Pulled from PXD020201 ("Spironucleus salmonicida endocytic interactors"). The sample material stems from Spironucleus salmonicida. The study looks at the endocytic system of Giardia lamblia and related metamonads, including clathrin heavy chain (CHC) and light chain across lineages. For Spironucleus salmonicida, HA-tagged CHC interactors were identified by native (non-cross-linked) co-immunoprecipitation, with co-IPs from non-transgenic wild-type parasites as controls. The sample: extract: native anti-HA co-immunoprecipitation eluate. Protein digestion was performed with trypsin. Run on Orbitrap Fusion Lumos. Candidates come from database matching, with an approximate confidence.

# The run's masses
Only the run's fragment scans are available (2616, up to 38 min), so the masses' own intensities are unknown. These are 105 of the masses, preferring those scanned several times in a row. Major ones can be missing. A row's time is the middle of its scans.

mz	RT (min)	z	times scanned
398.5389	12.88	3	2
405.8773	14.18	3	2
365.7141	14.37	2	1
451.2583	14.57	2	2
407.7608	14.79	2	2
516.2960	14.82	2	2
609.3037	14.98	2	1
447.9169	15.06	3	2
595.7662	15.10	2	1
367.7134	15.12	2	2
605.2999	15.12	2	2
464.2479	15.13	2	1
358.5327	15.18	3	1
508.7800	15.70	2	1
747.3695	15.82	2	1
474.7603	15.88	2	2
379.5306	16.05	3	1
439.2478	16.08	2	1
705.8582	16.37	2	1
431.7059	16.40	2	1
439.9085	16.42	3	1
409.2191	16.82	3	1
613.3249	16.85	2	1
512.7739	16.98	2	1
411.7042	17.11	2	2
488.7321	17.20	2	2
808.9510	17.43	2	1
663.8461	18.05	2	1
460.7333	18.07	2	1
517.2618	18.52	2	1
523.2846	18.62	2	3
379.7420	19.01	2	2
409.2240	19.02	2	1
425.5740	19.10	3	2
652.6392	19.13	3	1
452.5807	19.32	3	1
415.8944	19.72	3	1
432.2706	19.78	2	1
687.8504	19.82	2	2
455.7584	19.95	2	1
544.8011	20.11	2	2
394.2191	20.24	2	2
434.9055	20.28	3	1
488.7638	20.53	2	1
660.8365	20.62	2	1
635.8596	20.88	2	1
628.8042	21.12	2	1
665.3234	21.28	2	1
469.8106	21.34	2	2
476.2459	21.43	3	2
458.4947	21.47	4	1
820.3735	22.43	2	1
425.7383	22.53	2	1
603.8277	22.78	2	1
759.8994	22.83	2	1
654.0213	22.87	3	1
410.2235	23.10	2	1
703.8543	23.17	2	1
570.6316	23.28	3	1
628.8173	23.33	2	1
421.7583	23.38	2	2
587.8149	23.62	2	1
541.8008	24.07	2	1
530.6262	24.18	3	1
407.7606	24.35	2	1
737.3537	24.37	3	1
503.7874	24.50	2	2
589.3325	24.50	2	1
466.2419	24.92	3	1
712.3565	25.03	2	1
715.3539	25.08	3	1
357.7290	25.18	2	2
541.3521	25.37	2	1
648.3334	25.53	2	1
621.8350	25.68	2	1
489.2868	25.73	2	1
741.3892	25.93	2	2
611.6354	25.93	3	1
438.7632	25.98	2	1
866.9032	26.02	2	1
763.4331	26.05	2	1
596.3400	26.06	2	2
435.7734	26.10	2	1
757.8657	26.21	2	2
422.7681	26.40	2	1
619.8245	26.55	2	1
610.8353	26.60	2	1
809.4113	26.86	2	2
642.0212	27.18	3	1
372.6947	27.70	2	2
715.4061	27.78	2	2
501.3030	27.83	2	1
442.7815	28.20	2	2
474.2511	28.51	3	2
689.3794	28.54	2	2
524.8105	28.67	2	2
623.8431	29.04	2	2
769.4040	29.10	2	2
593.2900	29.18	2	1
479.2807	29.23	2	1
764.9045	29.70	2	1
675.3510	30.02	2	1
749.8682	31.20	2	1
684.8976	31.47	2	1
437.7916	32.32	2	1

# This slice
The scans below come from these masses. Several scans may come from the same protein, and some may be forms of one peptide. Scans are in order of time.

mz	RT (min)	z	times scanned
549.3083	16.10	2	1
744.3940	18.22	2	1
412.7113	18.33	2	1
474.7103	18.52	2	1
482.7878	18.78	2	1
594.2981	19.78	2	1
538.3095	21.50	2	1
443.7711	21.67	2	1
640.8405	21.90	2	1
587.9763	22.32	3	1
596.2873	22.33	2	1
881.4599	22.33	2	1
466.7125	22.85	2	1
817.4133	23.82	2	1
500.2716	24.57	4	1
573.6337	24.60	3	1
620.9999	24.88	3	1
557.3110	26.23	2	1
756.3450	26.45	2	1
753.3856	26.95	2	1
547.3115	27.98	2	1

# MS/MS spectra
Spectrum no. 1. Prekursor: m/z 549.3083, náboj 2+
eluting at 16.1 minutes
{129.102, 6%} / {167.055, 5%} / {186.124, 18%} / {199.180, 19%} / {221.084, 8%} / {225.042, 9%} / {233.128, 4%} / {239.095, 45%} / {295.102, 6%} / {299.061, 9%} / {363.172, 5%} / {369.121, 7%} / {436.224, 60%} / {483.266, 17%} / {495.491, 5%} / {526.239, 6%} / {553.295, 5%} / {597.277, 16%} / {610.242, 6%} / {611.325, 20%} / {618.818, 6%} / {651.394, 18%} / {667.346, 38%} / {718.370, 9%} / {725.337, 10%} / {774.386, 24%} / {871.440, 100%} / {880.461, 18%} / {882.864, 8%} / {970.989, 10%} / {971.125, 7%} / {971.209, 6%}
Plausible peptides:
  IIPYQHAQK	99%
Ion assignments:
{129.102, 6%} [y1-18] / {167.055, 5%} [unassigned] / {186.124, 18%} [unassigned] / {199.180, 19%} [a2] / {221.084, 8%} [unassigned] / {225.042, 9%} [unassigned] / {233.128, 4%} [unassigned] / {239.095, 45%} [unassigned] / {295.102, 6%} [unassigned] / {299.061, 9%} [unassigned] / {363.172, 5%} [unassigned] / {369.121, 7%} [unassigned] / {436.224, 60%} [y7(2+)] / {483.266, 17%} [y4] / {495.491, 5%} [unassigned] / {526.239, 6%} [int. PYQH] / {553.295, 5%} [unassigned] / {597.277, 16%} [int. PYQHA] / {610.242, 6%} [unassigned] / {611.325, 20%} [y5] / {618.818, 6%} [unassigned] / {651.394, 18%} [unassigned] / {667.346, 38%} [unassigned] / {718.370, 9%} [unassigned] / {725.337, 10%} [int. PYQHAQ] / {774.386, 24%} [y6] / {871.440, 100%} [y7] / {880.461, 18%} [unassigned] / {882.864, 8%} [unassigned] / {970.989, 10%} [unassigned] / {971.125, 7%} [unassigned] / {971.209, 6%} [unassigned]

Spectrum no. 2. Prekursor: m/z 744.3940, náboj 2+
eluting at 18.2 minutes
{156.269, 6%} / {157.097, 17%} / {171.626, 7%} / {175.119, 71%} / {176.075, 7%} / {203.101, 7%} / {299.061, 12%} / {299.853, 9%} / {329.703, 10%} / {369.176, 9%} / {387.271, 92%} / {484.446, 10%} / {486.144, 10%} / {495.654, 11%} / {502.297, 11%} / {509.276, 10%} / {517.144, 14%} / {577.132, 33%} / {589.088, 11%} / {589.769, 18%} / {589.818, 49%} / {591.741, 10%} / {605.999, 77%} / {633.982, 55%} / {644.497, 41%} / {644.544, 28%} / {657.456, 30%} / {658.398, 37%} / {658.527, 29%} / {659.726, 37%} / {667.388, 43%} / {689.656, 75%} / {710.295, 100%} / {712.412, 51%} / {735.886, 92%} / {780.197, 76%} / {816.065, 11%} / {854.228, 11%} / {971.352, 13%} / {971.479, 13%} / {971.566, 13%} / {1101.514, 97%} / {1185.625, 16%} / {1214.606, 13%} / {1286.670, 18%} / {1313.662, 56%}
Plausible peptides:
  SPTTTQVDRDIVR	90%
Ion assignments:
{156.269, 6%} [unassigned] / {157.097, 17%} [a2] / {171.626, 7%} [unassigned] / {175.119, 71%} [y1] / {176.075, 7%} [unassigned] / {203.101, 7%} [unassigned] / {299.061, 12%} [unassigned] / {299.853, 9%} [unassigned] / {329.703, 10%} [unassigned] / {369.176, 9%} [b4-18] / {387.271, 92%} [y3] / {484.446, 10%} [unassigned] / {486.144, 10%} [unassigned] / {495.654, 11%} [unassigned] / {502.297, 11%} [y4] / {509.276, 10%} [unassigned] / {517.144, 14%} [unassigned] / {577.132, 33%} [unassigned] / {589.088, 11%} [unassigned] / {589.769, 18%} [unassigned] / {589.818, 49%} [unassigned] / {591.741, 10%} [unassigned] / {605.999, 77%} [unassigned] / {633.982, 55%} [unassigned] / {644.497, 41%} [unassigned] / {644.544, 28%} [unassigned] / {657.456, 30%} [unassigned] / {658.398, 37%} [y5] / {658.527, 29%} [unassigned] / {659.726, 37%} [unassigned] / {667.388, 43%} [unassigned] / {689.656, 75%} [unassigned] / {710.295, 100%} [unassigned] / {712.412, 51%} [unassigned] / {735.886, 92%} [prec-17(2+)] / {780.197, 76%} [unassigned] / {816.065, 11%} [unassigned] / {854.228, 11%} [unassigned] / {971.352, 13%} [unassigned] / {971.479, 13%} [unassigned] / {971.566, 13%} [unassigned] / {1101.514, 97%} [b10] / {1185.625, 16%} [y10-17] / {1214.606, 13%} [b11] / {1286.670, 18%} [y11-17] / {1313.662, 56%} [b12]

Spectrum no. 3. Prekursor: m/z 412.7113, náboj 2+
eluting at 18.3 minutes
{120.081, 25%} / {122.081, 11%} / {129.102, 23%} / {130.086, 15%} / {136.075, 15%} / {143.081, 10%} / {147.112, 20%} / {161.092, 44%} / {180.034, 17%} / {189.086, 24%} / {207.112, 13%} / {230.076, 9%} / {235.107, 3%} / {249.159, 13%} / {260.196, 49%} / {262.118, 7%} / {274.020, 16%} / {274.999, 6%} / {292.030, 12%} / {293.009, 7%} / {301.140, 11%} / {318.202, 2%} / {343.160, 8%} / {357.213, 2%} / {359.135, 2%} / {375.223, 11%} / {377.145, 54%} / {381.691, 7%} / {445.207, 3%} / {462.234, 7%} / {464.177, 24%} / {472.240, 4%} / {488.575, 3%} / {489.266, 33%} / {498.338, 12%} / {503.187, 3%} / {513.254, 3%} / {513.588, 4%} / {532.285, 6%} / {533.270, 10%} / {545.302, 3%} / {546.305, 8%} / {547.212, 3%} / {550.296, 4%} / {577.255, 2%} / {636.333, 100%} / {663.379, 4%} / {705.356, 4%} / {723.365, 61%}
Plausible peptides:
  TSFNDIK	98%
Ion assignments:
{120.081, 25%} [F immonium] / {122.081, 11%} [unassigned] / {129.102, 23%} [y1-18] / {130.086, 15%} [y1-17] / {136.075, 15%} [unassigned] / {143.081, 10%} [unassigned] / {147.112, 20%} [y1] / {161.092, 44%} [a2] / {180.034, 17%} [unassigned] / {189.086, 24%} [b2] / {207.112, 13%} [int. SF-28] / {230.076, 9%} [int. ND] / {235.107, 3%} [int. SF] / {249.159, 13%} [unassigned] / {260.196, 49%} [y2] / {262.118, 7%} [int. FN] / {274.020, 16%} [unassigned] / {274.999, 6%} [unassigned] / {292.030, 12%} [unassigned] / {293.009, 7%} [unassigned] / {301.140, 11%} [unassigned] / {318.202, 2%} [unassigned] / {343.160, 8%} [int. NDI] / {357.213, 2%} [y3-18] / {359.135, 2%} [unassigned] / {375.223, 11%} [y3] / {377.145, 54%} [int. FND] / {381.691, 7%} [unassigned] / {445.207, 3%} [unassigned] / {462.234, 7%} [unassigned] / {464.177, 24%} [int. SFND] / {472.240, 4%} [y4-17] / {488.575, 3%} [unassigned] / {489.266, 33%} [y4] / {498.338, 12%} [unassigned] / {503.187, 3%} [unassigned] / {513.254, 3%} [unassigned] / {513.588, 4%} [unassigned] / {532.285, 6%} [unassigned] / {533.270, 10%} [unassigned] / {545.302, 3%} [unassigned] / {546.305, 8%} [unassigned] / {547.212, 3%} [b5-18] / {550.296, 4%} [unassigned] / {577.255, 2%} [unassigned] / {636.333, 100%} [y5] / {663.379, 4%} [unassigned] / {705.356, 4%} [y6-18] / {723.365, 61%} [y6]

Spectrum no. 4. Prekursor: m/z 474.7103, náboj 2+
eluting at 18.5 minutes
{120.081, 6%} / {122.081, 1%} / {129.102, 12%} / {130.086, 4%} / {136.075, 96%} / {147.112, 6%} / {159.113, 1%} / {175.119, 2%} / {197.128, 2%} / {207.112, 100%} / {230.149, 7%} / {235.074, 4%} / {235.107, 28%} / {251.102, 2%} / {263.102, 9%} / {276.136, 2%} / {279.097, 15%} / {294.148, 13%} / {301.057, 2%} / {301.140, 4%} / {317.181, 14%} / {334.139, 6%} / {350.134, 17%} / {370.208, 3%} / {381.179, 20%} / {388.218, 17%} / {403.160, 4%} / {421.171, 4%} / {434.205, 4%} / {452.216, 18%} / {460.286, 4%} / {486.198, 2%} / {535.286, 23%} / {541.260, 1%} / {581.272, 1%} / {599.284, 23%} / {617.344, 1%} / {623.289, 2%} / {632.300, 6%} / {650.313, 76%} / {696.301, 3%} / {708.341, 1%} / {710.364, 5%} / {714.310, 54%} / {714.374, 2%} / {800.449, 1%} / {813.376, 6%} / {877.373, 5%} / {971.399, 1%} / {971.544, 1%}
Plausible peptides:
  AYDFASM[+15.9949]K	99%
Ion assignments:
{120.081, 6%} [F immonium] / {122.081, 1%} [unassigned] / {129.102, 12%} [y1-18] / {130.086, 4%} [y1-17] / {136.075, 96%} [Y immonium] / {147.112, 6%} [y1] / {159.113, 1%} [unassigned] / {175.119, 2%} [unassigned] / {197.128, 2%} [unassigned] / {207.112, 100%} [a2] / {230.149, 7%} [y2-64] / {235.074, 4%} [int. SM[+15.9949]] / {235.107, 28%} [b2] / {251.102, 2%} [int. YD-28] / {263.102, 9%} [int. DF] / {276.136, 2%} [y2-18] / {279.097, 15%} [int. YD] / {294.148, 13%} [y2] / {301.057, 2%} [unassigned] / {301.140, 4%} [unassigned] / {317.181, 14%} [y3-64] / {334.139, 6%} [int. DFA] / {350.134, 17%} [b3] / {370.208, 3%} [unassigned] / {381.179, 20%} [y3] / {388.218, 17%} [y4-64] / {403.160, 4%} [unassigned] / {421.171, 4%} [int. DFAS] / {434.205, 4%} [y4-18] / {452.216, 18%} [y4] / {460.286, 4%} [unassigned] / {486.198, 2%} [unassigned] / {535.286, 23%} [y5-64] / {541.260, 1%} [unassigned] / {581.272, 1%} [y5-18] / {599.284, 23%} [y5] / {617.344, 1%} [unassigned] / {623.289, 2%} [unassigned] / {632.300, 6%} [unassigned] / {650.313, 76%} [y6-64] / {696.301, 3%} [y6-18] / {708.341, 1%} [unassigned] / {710.364, 5%} [unassigned] / {714.310, 54%} [y6] / {714.374, 2%} [unassigned] / {800.449, 1%} [unassigned] / {813.376, 6%} [y7-64] / {877.373, 5%} [y7] / {971.399, 1%} [unassigned] / {971.544, 1%} [unassigned]

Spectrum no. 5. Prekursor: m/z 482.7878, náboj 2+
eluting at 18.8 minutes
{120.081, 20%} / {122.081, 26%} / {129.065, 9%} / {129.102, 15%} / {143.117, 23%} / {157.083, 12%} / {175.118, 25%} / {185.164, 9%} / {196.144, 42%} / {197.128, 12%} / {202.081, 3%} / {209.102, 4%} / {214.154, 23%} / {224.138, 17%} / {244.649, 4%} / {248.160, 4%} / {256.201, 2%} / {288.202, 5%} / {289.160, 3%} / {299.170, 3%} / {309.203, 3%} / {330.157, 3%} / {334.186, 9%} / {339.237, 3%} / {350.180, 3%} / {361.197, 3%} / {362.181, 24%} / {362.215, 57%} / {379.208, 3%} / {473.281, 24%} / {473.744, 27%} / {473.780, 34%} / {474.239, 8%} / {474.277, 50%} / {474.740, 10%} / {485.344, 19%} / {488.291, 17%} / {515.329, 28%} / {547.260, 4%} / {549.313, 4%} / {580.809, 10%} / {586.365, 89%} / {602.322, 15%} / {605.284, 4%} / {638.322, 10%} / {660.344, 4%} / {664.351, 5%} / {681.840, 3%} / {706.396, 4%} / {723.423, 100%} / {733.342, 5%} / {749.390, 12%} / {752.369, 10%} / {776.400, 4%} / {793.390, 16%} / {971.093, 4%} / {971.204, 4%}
Plausible peptides:
  QIHANLIR	99%
Ion assignments:
{120.081, 20%} [unassigned] / {122.081, 26%} [unassigned] / {129.065, 9%} [unassigned] / {129.102, 15%} [unassigned] / {143.117, 23%} [unassigned] / {157.083, 12%} [unassigned] / {175.118, 25%} [y1] / {185.164, 9%} [unassigned] / {196.144, 42%} [unassigned] / {197.128, 12%} [unassigned] / {202.081, 3%} [unassigned] / {209.102, 4%} [int. HA] / {214.154, 23%} [a2] / {224.138, 17%} [b2-18] / {244.649, 4%} [unassigned] / {248.160, 4%} [unassigned] / {256.201, 2%} [unassigned] / {288.202, 5%} [y2] / {289.160, 3%} [unassigned] / {299.170, 3%} [int. ANL] / {309.203, 3%} [unassigned] / {330.157, 3%} [unassigned] / {334.186, 9%} [unassigned] / {339.237, 3%} [unassigned] / {350.180, 3%} [unassigned] / {361.197, 3%} [b3-18] / {362.181, 24%} [b3-17] / {362.215, 57%} [y6(2+)] / {379.208, 3%} [b3] / {473.281, 24%} [unassigned] / {473.744, 27%} [unassigned] / {473.780, 34%} [prec-18(2+)] / {474.239, 8%} [unassigned] / {474.277, 50%} [prec-17(2+)] / {474.740, 10%} [unassigned] / {485.344, 19%} [unassigned] / {488.291, 17%} [unassigned] / {515.329, 28%} [y4] / {547.260, 4%} [b5-17] / {549.313, 4%} [unassigned] / {580.809, 10%} [unassigned] / {586.365, 89%} [y5] / {602.322, 15%} [unassigned] / {605.284, 4%} [unassigned] / {638.322, 10%} [unassigned] / {660.344, 4%} [b6-17] / {664.351, 5%} [unassigned] / {681.840, 3%} [unassigned] / {706.396, 4%} [y6-17] / {723.423, 100%} [y6] / {733.342, 5%} [unassigned] / {749.390, 12%} [unassigned] / {752.369, 10%} [unassigned] / {776.400, 4%} [unassigned] / {793.390, 16%} [unassigned] / {971.093, 4%} [unassigned] / {971.204, 4%} [unassigned]

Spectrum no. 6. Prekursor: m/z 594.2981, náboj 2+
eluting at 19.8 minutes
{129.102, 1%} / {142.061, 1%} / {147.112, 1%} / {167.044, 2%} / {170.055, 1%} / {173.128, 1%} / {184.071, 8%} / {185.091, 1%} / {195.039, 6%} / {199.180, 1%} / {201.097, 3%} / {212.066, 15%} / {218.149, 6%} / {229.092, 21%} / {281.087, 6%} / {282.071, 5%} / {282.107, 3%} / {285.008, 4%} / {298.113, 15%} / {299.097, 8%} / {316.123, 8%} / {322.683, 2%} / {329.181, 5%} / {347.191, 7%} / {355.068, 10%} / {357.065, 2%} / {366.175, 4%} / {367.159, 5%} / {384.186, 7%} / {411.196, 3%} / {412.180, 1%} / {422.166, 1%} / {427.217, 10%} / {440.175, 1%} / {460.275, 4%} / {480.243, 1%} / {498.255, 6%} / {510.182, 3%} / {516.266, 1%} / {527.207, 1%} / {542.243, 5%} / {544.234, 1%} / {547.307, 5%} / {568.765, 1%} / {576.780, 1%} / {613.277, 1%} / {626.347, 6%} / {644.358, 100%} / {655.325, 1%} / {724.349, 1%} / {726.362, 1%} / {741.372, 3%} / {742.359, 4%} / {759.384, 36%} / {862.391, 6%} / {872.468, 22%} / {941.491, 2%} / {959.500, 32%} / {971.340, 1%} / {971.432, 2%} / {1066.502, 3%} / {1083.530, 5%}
Plausible peptides:
  NNSLDPSLEAK	99%
Ion assignments:
{129.102, 1%} [y1-18] / {142.061, 1%} [unassigned] / {147.112, 1%} [y1] / {167.044, 2%} [unassigned] / {170.055, 1%} [unassigned] / {173.128, 1%} [unassigned] / {184.071, 8%} [unassigned] / {185.091, 1%} [int. PS] / {195.039, 6%} [unassigned] / {199.180, 1%} [unassigned] / {201.097, 3%} [a2] / {212.066, 15%} [b2-17] / {218.149, 6%} [y2] / {229.092, 21%} [b2] / {281.087, 6%} [unassigned] / {282.071, 5%} [unassigned] / {282.107, 3%} [unassigned] / {285.008, 4%} [unassigned] / {298.113, 15%} [b3-18] / {299.097, 8%} [b3-17] / {316.123, 8%} [b3] / {322.683, 2%} [y6(2+)] / {329.181, 5%} [y3-18] / {347.191, 7%} [y3] / {355.068, 10%} [unassigned] / {357.065, 2%} [unassigned] / {366.175, 4%} [unassigned] / {367.159, 5%} [unassigned] / {384.186, 7%} [unassigned] / {411.196, 3%} [b4-18] / {412.180, 1%} [b4-17] / {422.166, 1%} [unassigned] / {427.217, 10%} [int. PSLE] / {440.175, 1%} [unassigned] / {460.275, 4%} [y4] / {480.243, 1%} [unassigned] / {498.255, 6%} [int. PSLEA] / {510.182, 3%} [unassigned] / {516.266, 1%} [unassigned] / {527.207, 1%} [b5-17] / {542.243, 5%} [unassigned] / {544.234, 1%} [b5] / {547.307, 5%} [y5] / {568.765, 1%} [unassigned] / {576.780, 1%} [unassigned] / {613.277, 1%} [unassigned] / {626.347, 6%} [y6-18] / {644.358, 100%} [y6] / {655.325, 1%} [unassigned] / {724.349, 1%} [unassigned] / {726.362, 1%} [unassigned] / {741.372, 3%} [y7-18] / {742.359, 4%} [y7-17] / {759.384, 36%} [y7] / {862.391, 6%} [unassigned] / {872.468, 22%} [y8] / {941.491, 2%} [y9-18] / {959.500, 32%} [y9] / {971.340, 1%} [unassigned] / {971.432, 2%} [unassigned] / {1066.502, 3%} [unassigned] / {1083.530, 5%} [unassigned]

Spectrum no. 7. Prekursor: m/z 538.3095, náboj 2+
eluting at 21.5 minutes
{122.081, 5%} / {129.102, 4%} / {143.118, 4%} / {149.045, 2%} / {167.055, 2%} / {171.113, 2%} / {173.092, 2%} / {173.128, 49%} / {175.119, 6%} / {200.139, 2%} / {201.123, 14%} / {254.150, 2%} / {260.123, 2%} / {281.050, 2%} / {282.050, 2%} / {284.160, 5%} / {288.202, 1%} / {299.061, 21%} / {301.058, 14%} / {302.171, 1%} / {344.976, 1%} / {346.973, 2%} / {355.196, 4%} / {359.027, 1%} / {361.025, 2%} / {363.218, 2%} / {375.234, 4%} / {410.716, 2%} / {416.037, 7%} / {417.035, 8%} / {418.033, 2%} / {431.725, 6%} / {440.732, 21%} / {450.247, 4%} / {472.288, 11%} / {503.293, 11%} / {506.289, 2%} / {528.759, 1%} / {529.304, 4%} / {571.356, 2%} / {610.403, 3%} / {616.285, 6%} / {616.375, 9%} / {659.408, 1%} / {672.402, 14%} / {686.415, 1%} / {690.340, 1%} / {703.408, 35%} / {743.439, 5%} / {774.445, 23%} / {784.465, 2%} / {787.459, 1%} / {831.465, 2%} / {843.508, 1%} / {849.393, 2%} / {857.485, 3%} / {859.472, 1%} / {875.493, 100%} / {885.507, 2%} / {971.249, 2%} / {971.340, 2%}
Plausible peptides:
  TVTASIQSIR	99%
Ion assignments:
{122.081, 5%} [unassigned] / {129.102, 4%} [unassigned] / {143.118, 4%} [unassigned] / {149.045, 2%} [unassigned] / {167.055, 2%} [unassigned] / {171.113, 2%} [unassigned] / {173.092, 2%} [int. TA] / {173.128, 49%} [a2] / {175.119, 6%} [y1] / {200.139, 2%} [unassigned] / {201.123, 14%} [b2] / {254.150, 2%} [unassigned] / {260.123, 2%} [int. TAS] / {281.050, 2%} [unassigned] / {282.050, 2%} [unassigned] / {284.160, 5%} [b3-18] / {288.202, 1%} [y2] / {299.061, 21%} [unassigned] / {301.058, 14%} [unassigned] / {302.171, 1%} [b3] / {344.976, 1%} [unassigned] / {346.973, 2%} [unassigned] / {355.196, 4%} [b4-18] / {359.027, 1%} [unassigned] / {361.025, 2%} [unassigned] / {363.218, 2%} [unassigned] / {375.234, 4%} [y3] / {410.716, 2%} [unassigned] / {416.037, 7%} [unassigned] / {417.035, 8%} [unassigned] / {418.033, 2%} [unassigned] / {431.725, 6%} [unassigned] / {440.732, 21%} [unassigned] / {450.247, 4%} [unassigned] / {472.288, 11%} [unassigned] / {503.293, 11%} [y4] / {506.289, 2%} [unassigned] / {528.759, 1%} [unassigned] / {529.304, 4%} [prec-18(2+)] / {571.356, 2%} [unassigned] / {610.403, 3%} [unassigned] / {616.285, 6%} [unassigned] / {616.375, 9%} [y5] / {659.408, 1%} [unassigned] / {672.402, 14%} [unassigned] / {686.415, 1%} [unassigned] / {690.340, 1%} [unassigned] / {703.408, 35%} [y6] / {743.439, 5%} [unassigned] / {774.445, 23%} [y7] / {784.465, 2%} [unassigned] / {787.459, 1%} [unassigned] / {831.465, 2%} [unassigned] / {843.508, 1%} [unassigned] / {849.393, 2%} [unassigned] / {857.485, 3%} [y8-18] / {859.472, 1%} [unassigned] / {875.493, 100%} [y8] / {885.507, 2%} [unassigned] / {971.249, 2%} [unassigned] / {971.340, 2%} [unassigned]

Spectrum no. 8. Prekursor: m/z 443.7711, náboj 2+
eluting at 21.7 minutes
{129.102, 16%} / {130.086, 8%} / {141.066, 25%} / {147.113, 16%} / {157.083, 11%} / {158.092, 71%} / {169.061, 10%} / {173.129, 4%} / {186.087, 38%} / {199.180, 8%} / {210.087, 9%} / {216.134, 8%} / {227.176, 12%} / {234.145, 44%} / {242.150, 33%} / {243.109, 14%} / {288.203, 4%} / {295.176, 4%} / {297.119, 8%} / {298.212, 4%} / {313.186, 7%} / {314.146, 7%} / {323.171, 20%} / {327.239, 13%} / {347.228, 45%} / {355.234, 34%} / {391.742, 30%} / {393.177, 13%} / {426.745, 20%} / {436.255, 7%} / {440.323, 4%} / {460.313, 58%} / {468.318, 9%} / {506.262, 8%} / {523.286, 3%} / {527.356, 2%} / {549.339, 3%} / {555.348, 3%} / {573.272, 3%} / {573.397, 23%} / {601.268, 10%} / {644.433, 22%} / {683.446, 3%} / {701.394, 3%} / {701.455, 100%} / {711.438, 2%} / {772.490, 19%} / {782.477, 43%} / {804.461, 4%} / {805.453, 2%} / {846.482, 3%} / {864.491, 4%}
Plausible peptides:
  NAGAIILSK	99%
Ion assignments:
{129.102, 16%} [y1-18] / {130.086, 8%} [y1-17] / {141.066, 25%} [unassigned] / {147.113, 16%} [y1] / {157.083, 11%} [unassigned] / {158.092, 71%} [a2] / {169.061, 10%} [b2-17] / {173.129, 4%} [unassigned] / {186.087, 38%} [b2] / {199.180, 8%} [int. II-28] / {210.087, 9%} [unassigned] / {216.134, 8%} [y2-18] / {227.176, 12%} [int. II] / {234.145, 44%} [y2] / {242.150, 33%} [int. GAI] / {243.109, 14%} [b3] / {288.203, 4%} [unassigned] / {295.176, 4%} [unassigned] / {297.119, 8%} [b4-17] / {298.212, 4%} [int. AII] / {313.186, 7%} [int. AGAI] / {314.146, 7%} [b4] / {323.171, 20%} [unassigned] / {327.239, 13%} [unassigned] / {347.228, 45%} [y3] / {355.234, 34%} [int. GAII] / {391.742, 30%} [unassigned] / {393.177, 13%} [unassigned] / {426.745, 20%} [unassigned] / {436.255, 7%} [unassigned] / {440.323, 4%} [unassigned] / {460.313, 58%} [y4] / {468.318, 9%} [unassigned] / {506.262, 8%} [unassigned] / {523.286, 3%} [b6-17] / {527.356, 2%} [unassigned] / {549.339, 3%} [unassigned] / {555.348, 3%} [unassigned] / {573.272, 3%} [unassigned] / {573.397, 23%} [y5] / {601.268, 10%} [unassigned] / {644.433, 22%} [y6] / {683.446, 3%} [y7-18] / {701.394, 3%} [unassigned] / {701.455, 100%} [y7] / {711.438, 2%} [unassigned] / {772.490, 19%} [y8] / {782.477, 43%} [unassigned] / {804.461, 4%} [unassigned] / {805.453, 2%} [unassigned] / {846.482, 3%} [unassigned] / {864.491, 4%} [unassigned]

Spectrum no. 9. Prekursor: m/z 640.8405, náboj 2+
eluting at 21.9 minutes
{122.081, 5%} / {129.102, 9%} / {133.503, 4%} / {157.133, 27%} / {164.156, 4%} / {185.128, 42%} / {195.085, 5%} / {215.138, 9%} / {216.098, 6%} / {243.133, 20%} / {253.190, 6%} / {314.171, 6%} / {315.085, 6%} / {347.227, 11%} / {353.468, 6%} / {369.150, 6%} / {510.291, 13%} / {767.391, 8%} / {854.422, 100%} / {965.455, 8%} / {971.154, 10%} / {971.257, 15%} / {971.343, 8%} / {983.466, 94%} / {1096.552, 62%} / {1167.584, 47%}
Plausible peptides:
  IAIESQEYTVK	99%
Ion assignments:
{122.081, 5%} [unassigned] / {129.102, 9%} [y1-18] / {133.503, 4%} [unassigned] / {157.133, 27%} [a2] / {164.156, 4%} [unassigned] / {185.128, 42%} [b2] / {195.085, 5%} [unassigned] / {215.138, 9%} [int. IE-28] / {216.098, 6%} [int. SQ] / {243.133, 20%} [int. IE] / {253.190, 6%} [unassigned] / {314.171, 6%} [int. AIE] / {315.085, 6%} [unassigned] / {347.227, 11%} [y3] / {353.468, 6%} [unassigned] / {369.150, 6%} [unassigned] / {510.291, 13%} [y4] / {767.391, 8%} [y6] / {854.422, 100%} [y7] / {965.455, 8%} [y8-18] / {971.154, 10%} [unassigned] / {971.257, 15%} [unassigned] / {971.343, 8%} [unassigned] / {983.466, 94%} [y8] / {1096.552, 62%} [y9] / {1167.584, 47%} [y10]

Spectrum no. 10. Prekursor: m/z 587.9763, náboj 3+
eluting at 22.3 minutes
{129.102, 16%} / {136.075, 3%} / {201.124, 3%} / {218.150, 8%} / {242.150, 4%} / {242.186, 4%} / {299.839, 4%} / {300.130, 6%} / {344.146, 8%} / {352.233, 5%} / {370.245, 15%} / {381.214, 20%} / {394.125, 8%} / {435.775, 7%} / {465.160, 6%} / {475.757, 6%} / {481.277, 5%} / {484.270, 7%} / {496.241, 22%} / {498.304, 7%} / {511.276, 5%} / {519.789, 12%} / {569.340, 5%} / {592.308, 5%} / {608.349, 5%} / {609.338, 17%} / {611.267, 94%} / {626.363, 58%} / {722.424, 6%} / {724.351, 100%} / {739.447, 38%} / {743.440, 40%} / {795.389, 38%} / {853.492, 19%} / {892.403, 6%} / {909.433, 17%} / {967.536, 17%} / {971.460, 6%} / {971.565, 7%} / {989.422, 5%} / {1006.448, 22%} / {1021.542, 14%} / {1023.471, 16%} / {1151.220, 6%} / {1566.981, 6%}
Plausible peptides:
  KLQQAGINNAIDDYAK	99%
Ion assignments:
{129.102, 16%} [y1-18] / {136.075, 3%} [Y immonium] / {201.124, 3%} [y2-17] / {218.150, 8%} [y2] / {242.150, 4%} [int. LQ] / {242.186, 4%} [b2] / {299.839, 4%} [unassigned] / {300.130, 6%} [int. NNA] / {344.146, 8%} [int. IDD] / {352.233, 5%} [b3-18] / {370.245, 15%} [b3] / {381.214, 20%} [y3] / {394.125, 8%} [int. DDY] / {435.775, 7%} [unassigned] / {465.160, 6%} [int. DDYA] / {475.757, 6%} [b9-17(2+)] / {481.277, 5%} [b4-17] / {484.270, 7%} [b9(2+)] / {496.241, 22%} [y4] / {498.304, 7%} [b4] / {511.276, 5%} [b10-17(2+)] / {519.789, 12%} [b10(2+)] / {569.340, 5%} [b5] / {592.308, 5%} [unassigned] / {608.349, 5%} [b6-18] / {609.338, 17%} [b6-17] / {611.267, 94%} [y5] / {626.363, 58%} [b6] / {722.424, 6%} [b7-17] / {724.351, 100%} [y6] / {739.447, 38%} [b7] / {743.440, 40%} [unassigned] / {795.389, 38%} [y7] / {853.492, 19%} [b8] / {892.403, 6%} [y8-17] / {909.433, 17%} [y8] / {967.536, 17%} [b9] / {971.460, 6%} [unassigned] / {971.565, 7%} [unassigned] / {989.422, 5%} [unassigned] / {1006.448, 22%} [y9-17] / {1021.542, 14%} [b10-17] / {1023.471, 16%} [y9] / {1151.220, 6%} [unassigned] / {1566.981, 6%} [unassigned]

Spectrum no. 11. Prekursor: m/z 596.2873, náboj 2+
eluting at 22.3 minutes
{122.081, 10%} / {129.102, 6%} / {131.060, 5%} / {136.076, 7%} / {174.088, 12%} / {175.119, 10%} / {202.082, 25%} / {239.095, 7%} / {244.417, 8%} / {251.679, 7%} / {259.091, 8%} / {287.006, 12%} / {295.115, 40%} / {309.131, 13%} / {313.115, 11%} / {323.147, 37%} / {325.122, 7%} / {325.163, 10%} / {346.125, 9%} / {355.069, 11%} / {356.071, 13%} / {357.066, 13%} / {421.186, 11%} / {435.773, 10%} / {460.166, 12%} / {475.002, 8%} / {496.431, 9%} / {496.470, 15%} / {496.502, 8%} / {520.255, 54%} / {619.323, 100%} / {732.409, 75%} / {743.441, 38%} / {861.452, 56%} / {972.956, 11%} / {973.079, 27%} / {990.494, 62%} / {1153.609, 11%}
Plausible peptides:
  NSEEIVVMDR	99%
Ion assignments:
{122.081, 10%} [unassigned] / {129.102, 6%} [unassigned] / {131.060, 5%} [unassigned] / {136.076, 7%} [unassigned] / {174.088, 12%} [a2] / {175.119, 10%} [y1] / {202.082, 25%} [b2] / {239.095, 7%} [unassigned] / {244.417, 8%} [unassigned] / {251.679, 7%} [unassigned] / {259.091, 8%} [int. EE] / {287.006, 12%} [unassigned] / {295.115, 40%} [unassigned] / {309.131, 13%} [unassigned] / {313.115, 11%} [b3-18] / {323.147, 37%} [unassigned] / {325.122, 7%} [unassigned] / {325.163, 10%} [unassigned] / {346.125, 9%} [int. SEE] / {355.069, 11%} [unassigned] / {356.071, 13%} [unassigned] / {357.066, 13%} [unassigned] / {421.186, 11%} [y3] / {435.773, 10%} [unassigned] / {460.166, 12%} [b4] / {475.002, 8%} [unassigned] / {496.431, 9%} [unassigned] / {496.470, 15%} [unassigned] / {496.502, 8%} [unassigned] / {520.255, 54%} [y4] / {619.323, 100%} [y5] / {732.409, 75%} [y6] / {743.441, 38%} [unassigned] / {861.452, 56%} [y7] / {972.956, 11%} [unassigned] / {973.079, 27%} [unassigned] / {990.494, 62%} [y8] / {1153.609, 11%} [unassigned]

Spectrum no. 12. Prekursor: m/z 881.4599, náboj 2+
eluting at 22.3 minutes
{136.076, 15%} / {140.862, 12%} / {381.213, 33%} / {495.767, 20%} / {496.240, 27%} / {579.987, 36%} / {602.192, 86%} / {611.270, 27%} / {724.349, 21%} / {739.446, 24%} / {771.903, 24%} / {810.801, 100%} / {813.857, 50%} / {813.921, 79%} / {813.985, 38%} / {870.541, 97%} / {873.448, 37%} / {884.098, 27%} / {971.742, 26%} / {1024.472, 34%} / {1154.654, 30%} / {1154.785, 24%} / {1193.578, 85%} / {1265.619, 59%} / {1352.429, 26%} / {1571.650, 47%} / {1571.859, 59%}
Same neutral mass as scan 10, in a different charge state and at about the same time. The peaks in common include that scan's b7, y3, y4, y5 and y6.
Plausible peptides:
  KLQQAGINNAIDDYAK	90%
Ion assignments:
{136.076, 15%} [Y immonium] / {140.862, 12%} [unassigned] / {381.213, 33%} [y3] / {495.767, 20%} [unassigned] / {496.240, 27%} [y4] / {579.987, 36%} [unassigned] / {602.192, 86%} [unassigned] / {611.270, 27%} [y5] / {724.349, 21%} [y6] / {739.446, 24%} [b7] / {771.903, 24%} [unassigned] / {810.801, 100%} [unassigned] / {813.857, 50%} [unassigned] / {813.921, 79%} [unassigned] / {813.985, 38%} [unassigned] / {870.541, 97%} [unassigned] / {873.448, 37%} [unassigned] / {884.098, 27%} [unassigned] / {971.742, 26%} [unassigned] / {1024.472, 34%} [unassigned] / {1154.654, 30%} [unassigned] / {1154.785, 24%} [unassigned] / {1193.578, 85%} [y11] / {1265.619, 59%} [unassigned] / {1352.429, 26%} [unassigned] / {1571.650, 47%} [unassigned] / {1571.859, 59%} [unassigned]

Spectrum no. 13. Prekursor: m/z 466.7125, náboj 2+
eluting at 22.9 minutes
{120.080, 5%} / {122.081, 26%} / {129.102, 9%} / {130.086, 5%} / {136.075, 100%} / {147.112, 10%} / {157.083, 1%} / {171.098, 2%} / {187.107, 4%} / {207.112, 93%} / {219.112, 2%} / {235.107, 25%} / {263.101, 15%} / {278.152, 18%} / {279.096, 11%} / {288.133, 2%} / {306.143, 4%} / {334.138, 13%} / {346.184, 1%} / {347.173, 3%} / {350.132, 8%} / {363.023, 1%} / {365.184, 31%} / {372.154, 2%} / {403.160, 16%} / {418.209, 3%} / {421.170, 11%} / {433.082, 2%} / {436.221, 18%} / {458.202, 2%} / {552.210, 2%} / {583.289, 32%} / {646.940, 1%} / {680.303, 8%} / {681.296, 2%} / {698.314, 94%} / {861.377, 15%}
Relative to scan 4, the neutral mass is about 16.00 Da lighter. Recurring here: that scan's b2, b3 and y1. Shifted by that mass: that scan's y2 to 278.152, y3 to 365.184, y4 to 436.221, y5 to 583.289, y6 to 698.314.
Plausible peptides:
  AYDFASMK	99%
Ion assignments:
{120.080, 5%} [F immonium] / {122.081, 26%} [unassigned] / {129.102, 9%} [y1-18] / {130.086, 5%} [y1-17] / {136.075, 100%} [Y immonium] / {147.112, 10%} [y1] / {157.083, 1%} [unassigned] / {171.098, 2%} [unassigned] / {187.107, 4%} [unassigned] / {207.112, 93%} [a2] / {219.112, 2%} [int. FA] / {235.107, 25%} [b2] / {263.101, 15%} [int. DF] / {278.152, 18%} [y2] / {279.096, 11%} [int. YD] / {288.133, 2%} [int. FAS-18] / {306.143, 4%} [int. FAS] / {334.138, 13%} [int. DFA] / {346.184, 1%} [unassigned] / {347.173, 3%} [y3-18] / {350.132, 8%} [b3] / {363.023, 1%} [unassigned] / {365.184, 31%} [y3] / {372.154, 2%} [unassigned] / {403.160, 16%} [unassigned] / {418.209, 3%} [y4-18] / {421.170, 11%} [int. DFAS] / {433.082, 2%} [unassigned] / {436.221, 18%} [y4] / {458.202, 2%} [prec-17(2+)] / {552.210, 2%} [unassigned] / {583.289, 32%} [y5] / {646.940, 1%} [unassigned] / {680.303, 8%} [y6-18] / {681.296, 2%} [unassigned] / {698.314, 94%} [y6] / {861.377, 15%} [y7]

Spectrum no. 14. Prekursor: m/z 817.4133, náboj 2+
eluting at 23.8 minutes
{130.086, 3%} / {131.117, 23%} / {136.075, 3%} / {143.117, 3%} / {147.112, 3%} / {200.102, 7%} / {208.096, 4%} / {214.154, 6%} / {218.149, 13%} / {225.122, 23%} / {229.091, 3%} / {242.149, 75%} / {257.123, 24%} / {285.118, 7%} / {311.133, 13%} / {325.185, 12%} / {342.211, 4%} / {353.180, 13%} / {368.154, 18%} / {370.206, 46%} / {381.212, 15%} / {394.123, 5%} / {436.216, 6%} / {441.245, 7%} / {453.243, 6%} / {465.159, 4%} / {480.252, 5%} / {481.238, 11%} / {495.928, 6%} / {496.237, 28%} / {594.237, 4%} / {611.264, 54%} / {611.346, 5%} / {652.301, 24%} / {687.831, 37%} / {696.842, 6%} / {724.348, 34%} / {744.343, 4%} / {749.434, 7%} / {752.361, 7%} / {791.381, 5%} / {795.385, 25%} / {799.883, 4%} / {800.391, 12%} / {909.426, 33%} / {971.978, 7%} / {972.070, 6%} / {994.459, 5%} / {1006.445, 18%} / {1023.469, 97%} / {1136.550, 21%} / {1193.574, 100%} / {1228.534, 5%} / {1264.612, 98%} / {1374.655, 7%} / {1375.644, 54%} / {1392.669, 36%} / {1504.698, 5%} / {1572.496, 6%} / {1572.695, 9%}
Relative to scan 12, the neutral mass is about 128.09 Da lighter. Recurring here: that scan's y3, y4, y5, y6 and y11. Shifted by that mass: that scan's b7 to 611.346 (b6 here).
Plausible peptides:
  LQQAGINNAIDDYAK	99%
Ion assignments:
{130.086, 3%} [y1-17] / {131.117, 23%} [unassigned] / {136.075, 3%} [Y immonium] / {143.117, 3%} [unassigned] / {147.112, 3%} [y1] / {200.102, 7%} [int. QA] / {208.096, 4%} [unassigned] / {214.154, 6%} [a2] / {218.149, 13%} [y2] / {225.122, 23%} [b2-17] / {229.091, 3%} [int. NN] / {242.149, 75%} [b2] / {257.123, 24%} [int. QQ] / {285.118, 7%} [unassigned] / {311.133, 13%} [unassigned] / {325.185, 12%} [unassigned] / {342.211, 4%} [a3] / {353.180, 13%} [b3-17] / {368.154, 18%} [unassigned] / {370.206, 46%} [b3] / {381.212, 15%} [y3] / {394.123, 5%} [int. DDY] / {436.216, 6%} [unassigned] / {441.245, 7%} [b4] / {453.243, 6%} [unassigned] / {465.159, 4%} [int. DDYA] / {480.252, 5%} [b5-18] / {481.238, 11%} [b5-17] / {495.928, 6%} [unassigned] / {496.237, 28%} [y4] / {594.237, 4%} [y5-17] / {611.264, 54%} [y5] / {611.346, 5%} [b6] / {652.301, 24%} [unassigned] / {687.831, 37%} [y13-18(2+)] / {696.842, 6%} [y13(2+)] / {724.348, 34%} [y6] / {744.343, 4%} [unassigned] / {749.434, 7%} [unassigned] / {752.361, 7%} [unassigned] / {791.381, 5%} [unassigned] / {795.385, 25%} [y7] / {799.883, 4%} [unassigned] / {800.391, 12%} [unassigned] / {909.426, 33%} [y8] / {971.978, 7%} [unassigned] / {972.070, 6%} [unassigned] / {994.459, 5%} [unassigned] / {1006.445, 18%} [y9-17] / {1023.469, 97%} [y9] / {1136.550, 21%} [y10] / {1193.574, 100%} [y11] / {1228.534, 5%} [unassigned] / {1264.612, 98%} [y12] / {1374.655, 7%} [y13-18] / {1375.644, 54%} [y13-17] / {1392.669, 36%} [y13] / {1504.698, 5%} [unassigned] / {1572.496, 6%} [unassigned] / {1572.695, 9%} [unassigned]

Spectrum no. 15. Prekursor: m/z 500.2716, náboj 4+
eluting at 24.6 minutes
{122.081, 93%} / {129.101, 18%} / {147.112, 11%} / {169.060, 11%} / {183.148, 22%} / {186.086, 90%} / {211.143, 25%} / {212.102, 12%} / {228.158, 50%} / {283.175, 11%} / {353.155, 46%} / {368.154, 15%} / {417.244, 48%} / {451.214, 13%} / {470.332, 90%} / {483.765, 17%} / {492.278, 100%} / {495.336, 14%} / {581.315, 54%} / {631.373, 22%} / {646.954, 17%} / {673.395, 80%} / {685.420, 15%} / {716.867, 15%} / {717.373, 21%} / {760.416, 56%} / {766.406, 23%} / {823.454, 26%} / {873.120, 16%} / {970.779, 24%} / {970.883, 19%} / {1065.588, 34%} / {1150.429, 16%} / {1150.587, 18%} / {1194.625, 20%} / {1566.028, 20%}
Plausible peptides:
  ANAPIVTHEIEDTHPLLK	99%
Ion assignments:
{122.081, 93%} [unassigned] / {129.101, 18%} [y1-18] / {147.112, 11%} [y1] / {169.060, 11%} [b2-17] / {183.148, 22%} [unassigned] / {186.086, 90%} [b2] / {211.143, 25%} [unassigned] / {212.102, 12%} [unassigned] / {228.158, 50%} [unassigned] / {283.175, 11%} [unassigned] / {353.155, 46%} [unassigned] / {368.154, 15%} [int. THE] / {417.244, 48%} [unassigned] / {451.214, 13%} [unassigned] / {470.332, 90%} [y4] / {483.765, 17%} [unassigned] / {492.278, 100%} [unassigned] / {495.336, 14%} [unassigned] / {581.315, 54%} [y15(3+)] / {631.373, 22%} [unassigned] / {646.954, 17%} [unassigned] / {673.395, 80%} [unassigned] / {685.420, 15%} [unassigned] / {716.867, 15%} [y12(2+)] / {717.373, 21%} [y12(2+)+i] / {760.416, 56%} [unassigned] / {766.406, 23%} [y13(2+)] / {823.454, 26%} [y7] / {873.120, 16%} [unassigned] / {970.779, 24%} [unassigned] / {970.883, 19%} [unassigned] / {1065.588, 34%} [y9] / {1150.429, 16%} [unassigned] / {1150.587, 18%} [unassigned] / {1194.625, 20%} [y10] / {1566.028, 20%} [unassigned]

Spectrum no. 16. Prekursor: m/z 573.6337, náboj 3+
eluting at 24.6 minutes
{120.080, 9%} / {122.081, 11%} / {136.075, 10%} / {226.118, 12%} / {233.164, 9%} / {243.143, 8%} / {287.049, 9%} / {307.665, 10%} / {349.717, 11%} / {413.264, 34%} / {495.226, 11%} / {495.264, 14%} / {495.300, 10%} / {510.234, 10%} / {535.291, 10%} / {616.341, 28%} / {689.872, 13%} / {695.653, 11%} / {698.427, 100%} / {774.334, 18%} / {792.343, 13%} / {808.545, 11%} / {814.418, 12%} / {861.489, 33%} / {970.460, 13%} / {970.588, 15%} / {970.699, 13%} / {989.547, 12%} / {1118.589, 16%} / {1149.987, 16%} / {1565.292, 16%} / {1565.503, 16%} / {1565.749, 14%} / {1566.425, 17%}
Plausible peptides:
  DPQFIEQYPQLKGR	90%
Ion assignments:
{120.080, 9%} [F immonium] / {122.081, 11%} [unassigned] / {136.075, 10%} [Y immonium] / {226.118, 12%} [int. PQ] / {233.164, 9%} [unassigned] / {243.143, 8%} [unassigned] / {287.049, 9%} [unassigned] / {307.665, 10%} [unassigned] / {349.717, 11%} [y6(2+)] / {413.264, 34%} [unassigned] / {495.226, 11%} [unassigned] / {495.264, 14%} [unassigned] / {495.300, 10%} [unassigned] / {510.234, 10%} [unassigned] / {535.291, 10%} [y13(3+)] / {616.341, 28%} [y10(2+)] / {689.872, 13%} [y11(2+)] / {695.653, 11%} [unassigned] / {698.427, 100%} [y6] / {774.334, 18%} [unassigned] / {792.343, 13%} [unassigned] / {808.545, 11%} [unassigned] / {814.418, 12%} [unassigned] / {861.489, 33%} [y7] / {970.460, 13%} [unassigned] / {970.588, 15%} [unassigned] / {970.699, 13%} [unassigned] / {989.547, 12%} [y8] / {1118.589, 16%} [y9] / {1149.987, 16%} [unassigned] / {1565.292, 16%} [unassigned] / {1565.503, 16%} [unassigned] / {1565.749, 14%} [unassigned] / {1566.425, 17%} [unassigned]

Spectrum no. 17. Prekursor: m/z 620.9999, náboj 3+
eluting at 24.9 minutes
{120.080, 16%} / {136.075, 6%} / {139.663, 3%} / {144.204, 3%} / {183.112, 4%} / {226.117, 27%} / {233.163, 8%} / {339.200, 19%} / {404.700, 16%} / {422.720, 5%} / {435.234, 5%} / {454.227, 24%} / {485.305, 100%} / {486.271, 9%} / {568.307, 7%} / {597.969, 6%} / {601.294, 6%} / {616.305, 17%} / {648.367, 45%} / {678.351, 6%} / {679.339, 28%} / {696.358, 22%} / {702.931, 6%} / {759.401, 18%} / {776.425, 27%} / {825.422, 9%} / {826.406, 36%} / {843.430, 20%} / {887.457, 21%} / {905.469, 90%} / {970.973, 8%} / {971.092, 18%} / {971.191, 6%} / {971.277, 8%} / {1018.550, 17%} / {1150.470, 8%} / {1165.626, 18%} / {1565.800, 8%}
Plausible peptides:
  QVKDPQFIEQYPQLK	99%
Ion assignments:
{120.080, 16%} [F immonium] / {136.075, 6%} [Y immonium] / {139.663, 3%} [unassigned] / {144.204, 3%} [unassigned] / {183.112, 4%} [unassigned] / {226.117, 27%} [int. PQ] / {233.163, 8%} [unassigned] / {339.200, 19%} [b3-17] / {404.700, 16%} [unassigned] / {422.720, 5%} [unassigned] / {435.234, 5%} [unassigned] / {454.227, 24%} [b4-17] / {485.305, 100%} [y4] / {486.271, 9%} [int. PQFI] / {568.307, 7%} [b5] / {597.969, 6%} [unassigned] / {601.294, 6%} [unassigned] / {616.305, 17%} [unassigned] / {648.367, 45%} [y5] / {678.351, 6%} [b6-18] / {679.339, 28%} [b6-17] / {696.358, 22%} [b6] / {702.931, 6%} [unassigned] / {759.401, 18%} [y6-17] / {776.425, 27%} [y6] / {825.422, 9%} [b7-18] / {826.406, 36%} [b7-17] / {843.430, 20%} [b7] / {887.457, 21%} [y7-18] / {905.469, 90%} [y7] / {970.973, 8%} [unassigned] / {971.092, 18%} [unassigned] / {971.191, 6%} [unassigned] / {971.277, 8%} [unassigned] / {1018.550, 17%} [y8] / {1150.470, 8%} [unassigned] / {1165.626, 18%} [y9] / {1565.800, 8%} [unassigned]

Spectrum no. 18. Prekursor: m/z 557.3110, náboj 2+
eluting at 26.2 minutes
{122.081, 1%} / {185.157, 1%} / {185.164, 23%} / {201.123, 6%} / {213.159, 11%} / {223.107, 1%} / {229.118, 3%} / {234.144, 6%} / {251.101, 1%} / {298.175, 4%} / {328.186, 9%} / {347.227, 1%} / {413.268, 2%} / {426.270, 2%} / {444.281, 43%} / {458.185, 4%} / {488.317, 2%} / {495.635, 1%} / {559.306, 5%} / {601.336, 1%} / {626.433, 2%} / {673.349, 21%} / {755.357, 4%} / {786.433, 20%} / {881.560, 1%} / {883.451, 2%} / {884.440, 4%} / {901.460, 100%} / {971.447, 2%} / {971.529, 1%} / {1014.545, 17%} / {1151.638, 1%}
Plausible peptides:
  VLDINDPLSK	99%
Ion assignments:
{122.081, 1%} [unassigned] / {185.157, 1%} [unassigned] / {185.164, 23%} [a2] / {201.123, 6%} [int. LS] / {213.159, 11%} [b2] / {223.107, 1%} [unassigned] / {229.118, 3%} [int. LD] / {234.144, 6%} [y2] / {251.101, 1%} [unassigned] / {298.175, 4%} [int. PLS] / {328.186, 9%} [b3] / {347.227, 1%} [y3] / {413.268, 2%} [unassigned] / {426.270, 2%} [y4-18] / {444.281, 43%} [y4] / {458.185, 4%} [int. DIND] / {488.317, 2%} [unassigned] / {495.635, 1%} [unassigned] / {559.306, 5%} [y5] / {601.336, 1%} [unassigned] / {626.433, 2%} [unassigned] / {673.349, 21%} [y6] / {755.357, 4%} [unassigned] / {786.433, 20%} [y7] / {881.560, 1%} [unassigned] / {883.451, 2%} [y8-18] / {884.440, 4%} [y8-17] / {901.460, 100%} [y8] / {971.447, 2%} [unassigned] / {971.529, 1%} [unassigned] / {1014.545, 17%} [y9] / {1151.638, 1%} [unassigned]

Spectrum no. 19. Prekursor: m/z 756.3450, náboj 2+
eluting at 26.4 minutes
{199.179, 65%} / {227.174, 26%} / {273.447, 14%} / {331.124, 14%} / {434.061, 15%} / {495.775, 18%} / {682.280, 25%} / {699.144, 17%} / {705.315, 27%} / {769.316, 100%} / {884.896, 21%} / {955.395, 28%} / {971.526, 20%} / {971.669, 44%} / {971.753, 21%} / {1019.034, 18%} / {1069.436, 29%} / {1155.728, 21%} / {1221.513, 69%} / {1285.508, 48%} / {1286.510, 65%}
Plausible peptides:
  LISENWSDSM[+15.9949]WK	90%
Ion assignments:
{199.179, 65%} [a2] / {227.174, 26%} [b2] / {273.447, 14%} [unassigned] / {331.124, 14%} [int. SEN] / {434.061, 15%} [unassigned] / {495.775, 18%} [unassigned] / {682.280, 25%} [y5] / {699.144, 17%} [unassigned] / {705.315, 27%} [y6-64] / {769.316, 100%} [y6] / {884.896, 21%} [unassigned] / {955.395, 28%} [y7] / {971.526, 20%} [unassigned] / {971.669, 44%} [unassigned] / {971.753, 21%} [unassigned] / {1019.034, 18%} [unassigned] / {1069.436, 29%} [y8] / {1155.728, 21%} [unassigned] / {1221.513, 69%} [y10-64] / {1285.508, 48%} [y10] / {1286.510, 65%} [y10+i]

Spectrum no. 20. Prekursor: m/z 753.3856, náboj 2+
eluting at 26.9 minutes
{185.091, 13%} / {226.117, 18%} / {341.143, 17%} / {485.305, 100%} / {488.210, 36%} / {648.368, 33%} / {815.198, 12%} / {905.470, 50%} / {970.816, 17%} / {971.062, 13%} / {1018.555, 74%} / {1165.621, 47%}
Relative to scan 16, the neutral mass is about 213.12 Da lighter. Moved by the same mass: that scan's y6 to 485.305 (y4 here), y7 to 648.368 (y5 here), y9 to 905.470 (y7 here).
Plausible peptides:
  DPQFIEQYPQLK	90%
Ion assignments:
{185.091, 13%} [a2] / {226.117, 18%} [int. PQ] / {341.143, 17%} [b3] / {485.305, 100%} [y4] / {488.210, 36%} [b4] / {648.368, 33%} [y5] / {815.198, 12%} [unassigned] / {905.470, 50%} [y7] / {970.816, 17%} [unassigned] / {971.062, 13%} [unassigned] / {1018.555, 74%} [y8] / {1165.621, 47%} [y9]

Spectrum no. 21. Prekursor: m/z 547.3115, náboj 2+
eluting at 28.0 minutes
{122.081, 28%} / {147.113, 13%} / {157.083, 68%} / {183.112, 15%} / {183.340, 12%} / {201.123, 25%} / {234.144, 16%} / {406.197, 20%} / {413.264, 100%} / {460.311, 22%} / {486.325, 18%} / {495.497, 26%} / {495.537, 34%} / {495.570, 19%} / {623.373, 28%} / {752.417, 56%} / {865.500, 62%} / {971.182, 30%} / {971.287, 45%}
Plausible peptides:
  EVIEYLISK	99%
Ion assignments:
{122.081, 28%} [unassigned] / {147.113, 13%} [y1] / {157.083, 68%} [unassigned] / {183.112, 15%} [unassigned] / {183.340, 12%} [unassigned] / {201.123, 25%} [a2] / {234.144, 16%} [y2] / {406.197, 20%} [int. IEY] / {413.264, 100%} [unassigned] / {460.311, 22%} [y4] / {486.325, 18%} [unassigned] / {495.497, 26%} [unassigned] / {495.537, 34%} [unassigned] / {495.570, 19%} [unassigned] / {623.373, 28%} [y5] / {752.417, 56%} [y6] / {865.500, 62%} [y7] / {971.182, 30%} [unassigned] / {971.287, 45%} [unassigned]

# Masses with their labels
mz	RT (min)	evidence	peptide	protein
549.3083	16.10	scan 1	IIPYQHAQK	Nucleolar protein 14 (V6LM80)
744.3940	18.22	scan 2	SPTTTQVDRDIVR	inorganic diphosphatase (V6LU25)
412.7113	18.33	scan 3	TSFNDIK	Glycogen [starch] synthase (V6LU30)
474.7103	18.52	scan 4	AYDFASM[+15.9949]K	Glycogen [starch] synthase (V6LU30)
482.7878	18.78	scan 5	QIHANLIR	Glycogen [starch] synthase (V6LU30)
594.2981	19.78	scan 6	NNSLDPSLEAK	Glycogen [starch] synthase (V6LU30)
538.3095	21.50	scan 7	TVTASIQSIR	inorganic diphosphatase (V6LU25)
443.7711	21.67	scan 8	NAGAIILSK	inorganic diphosphatase (V6LU25)
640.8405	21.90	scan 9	IAIESQEYTVK	inorganic diphosphatase (V6LU25)
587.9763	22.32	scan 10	KLQQAGINNAIDDYAK	Glycogen [starch] synthase (V6LU30)
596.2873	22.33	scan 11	NSEEIVVMDR	Nucleolar protein 14 (V6LM80)
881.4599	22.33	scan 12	KLQQAGINNAIDDYAK	Glycogen [starch] synthase (V6LU30)
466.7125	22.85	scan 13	AYDFASMK	Glycogen [starch] synthase (V6LU30)
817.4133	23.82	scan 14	LQQAGINNAIDDYAK	Glycogen [starch] synthase (V6LU30)
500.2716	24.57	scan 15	ANAPIVTHEIEDTHPLLK	Glycogen [starch] synthase (V6LU30)
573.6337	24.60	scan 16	DPQFIEQYPQLKGR	Glycogen [starch] synthase (V6LU30)
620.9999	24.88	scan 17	QVKDPQFIEQYPQLK	Glycogen [starch] synthase (V6LU30)
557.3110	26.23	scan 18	VLDINDPLSK	inorganic diphosphatase (V6LU25)
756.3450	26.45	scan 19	LISENWSDSM[+15.9949]WK	inorganic diphosphatase (V6LU25)
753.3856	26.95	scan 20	DPQFIEQYPQLK	Glycogen [starch] synthase (V6LU30)
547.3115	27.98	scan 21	EVIEYLISK	inorganic diphosphatase (V6LU25)

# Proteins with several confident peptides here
- Scans 1 and 11: 2 peptides of Nucleolar protein 14 (SS50377_18653, V6LM80). These scans cover residues 43-51 and 277-286 of its 622 residues.
- Scans 2, 7, 8, 9, 18, 19 and 21: 7 peptides of inorganic diphosphatase (SS50377_11751, V6LU25). These scans cover residues 80-89, 134-143, 179-190, 201-218, 431-441 and 486-498 of its 643 residues.
- Scans 3, 4, 5, 6, 10, 12, 13, 14, 15, 16, 17 and 20: 10 peptides of Glycogen [starch] synthase (SS50377_12697, V6LU30). These scans cover residues 211-221, 339-355, 394-401, 409-415, 440-473 and 648-655 of its 655 residues.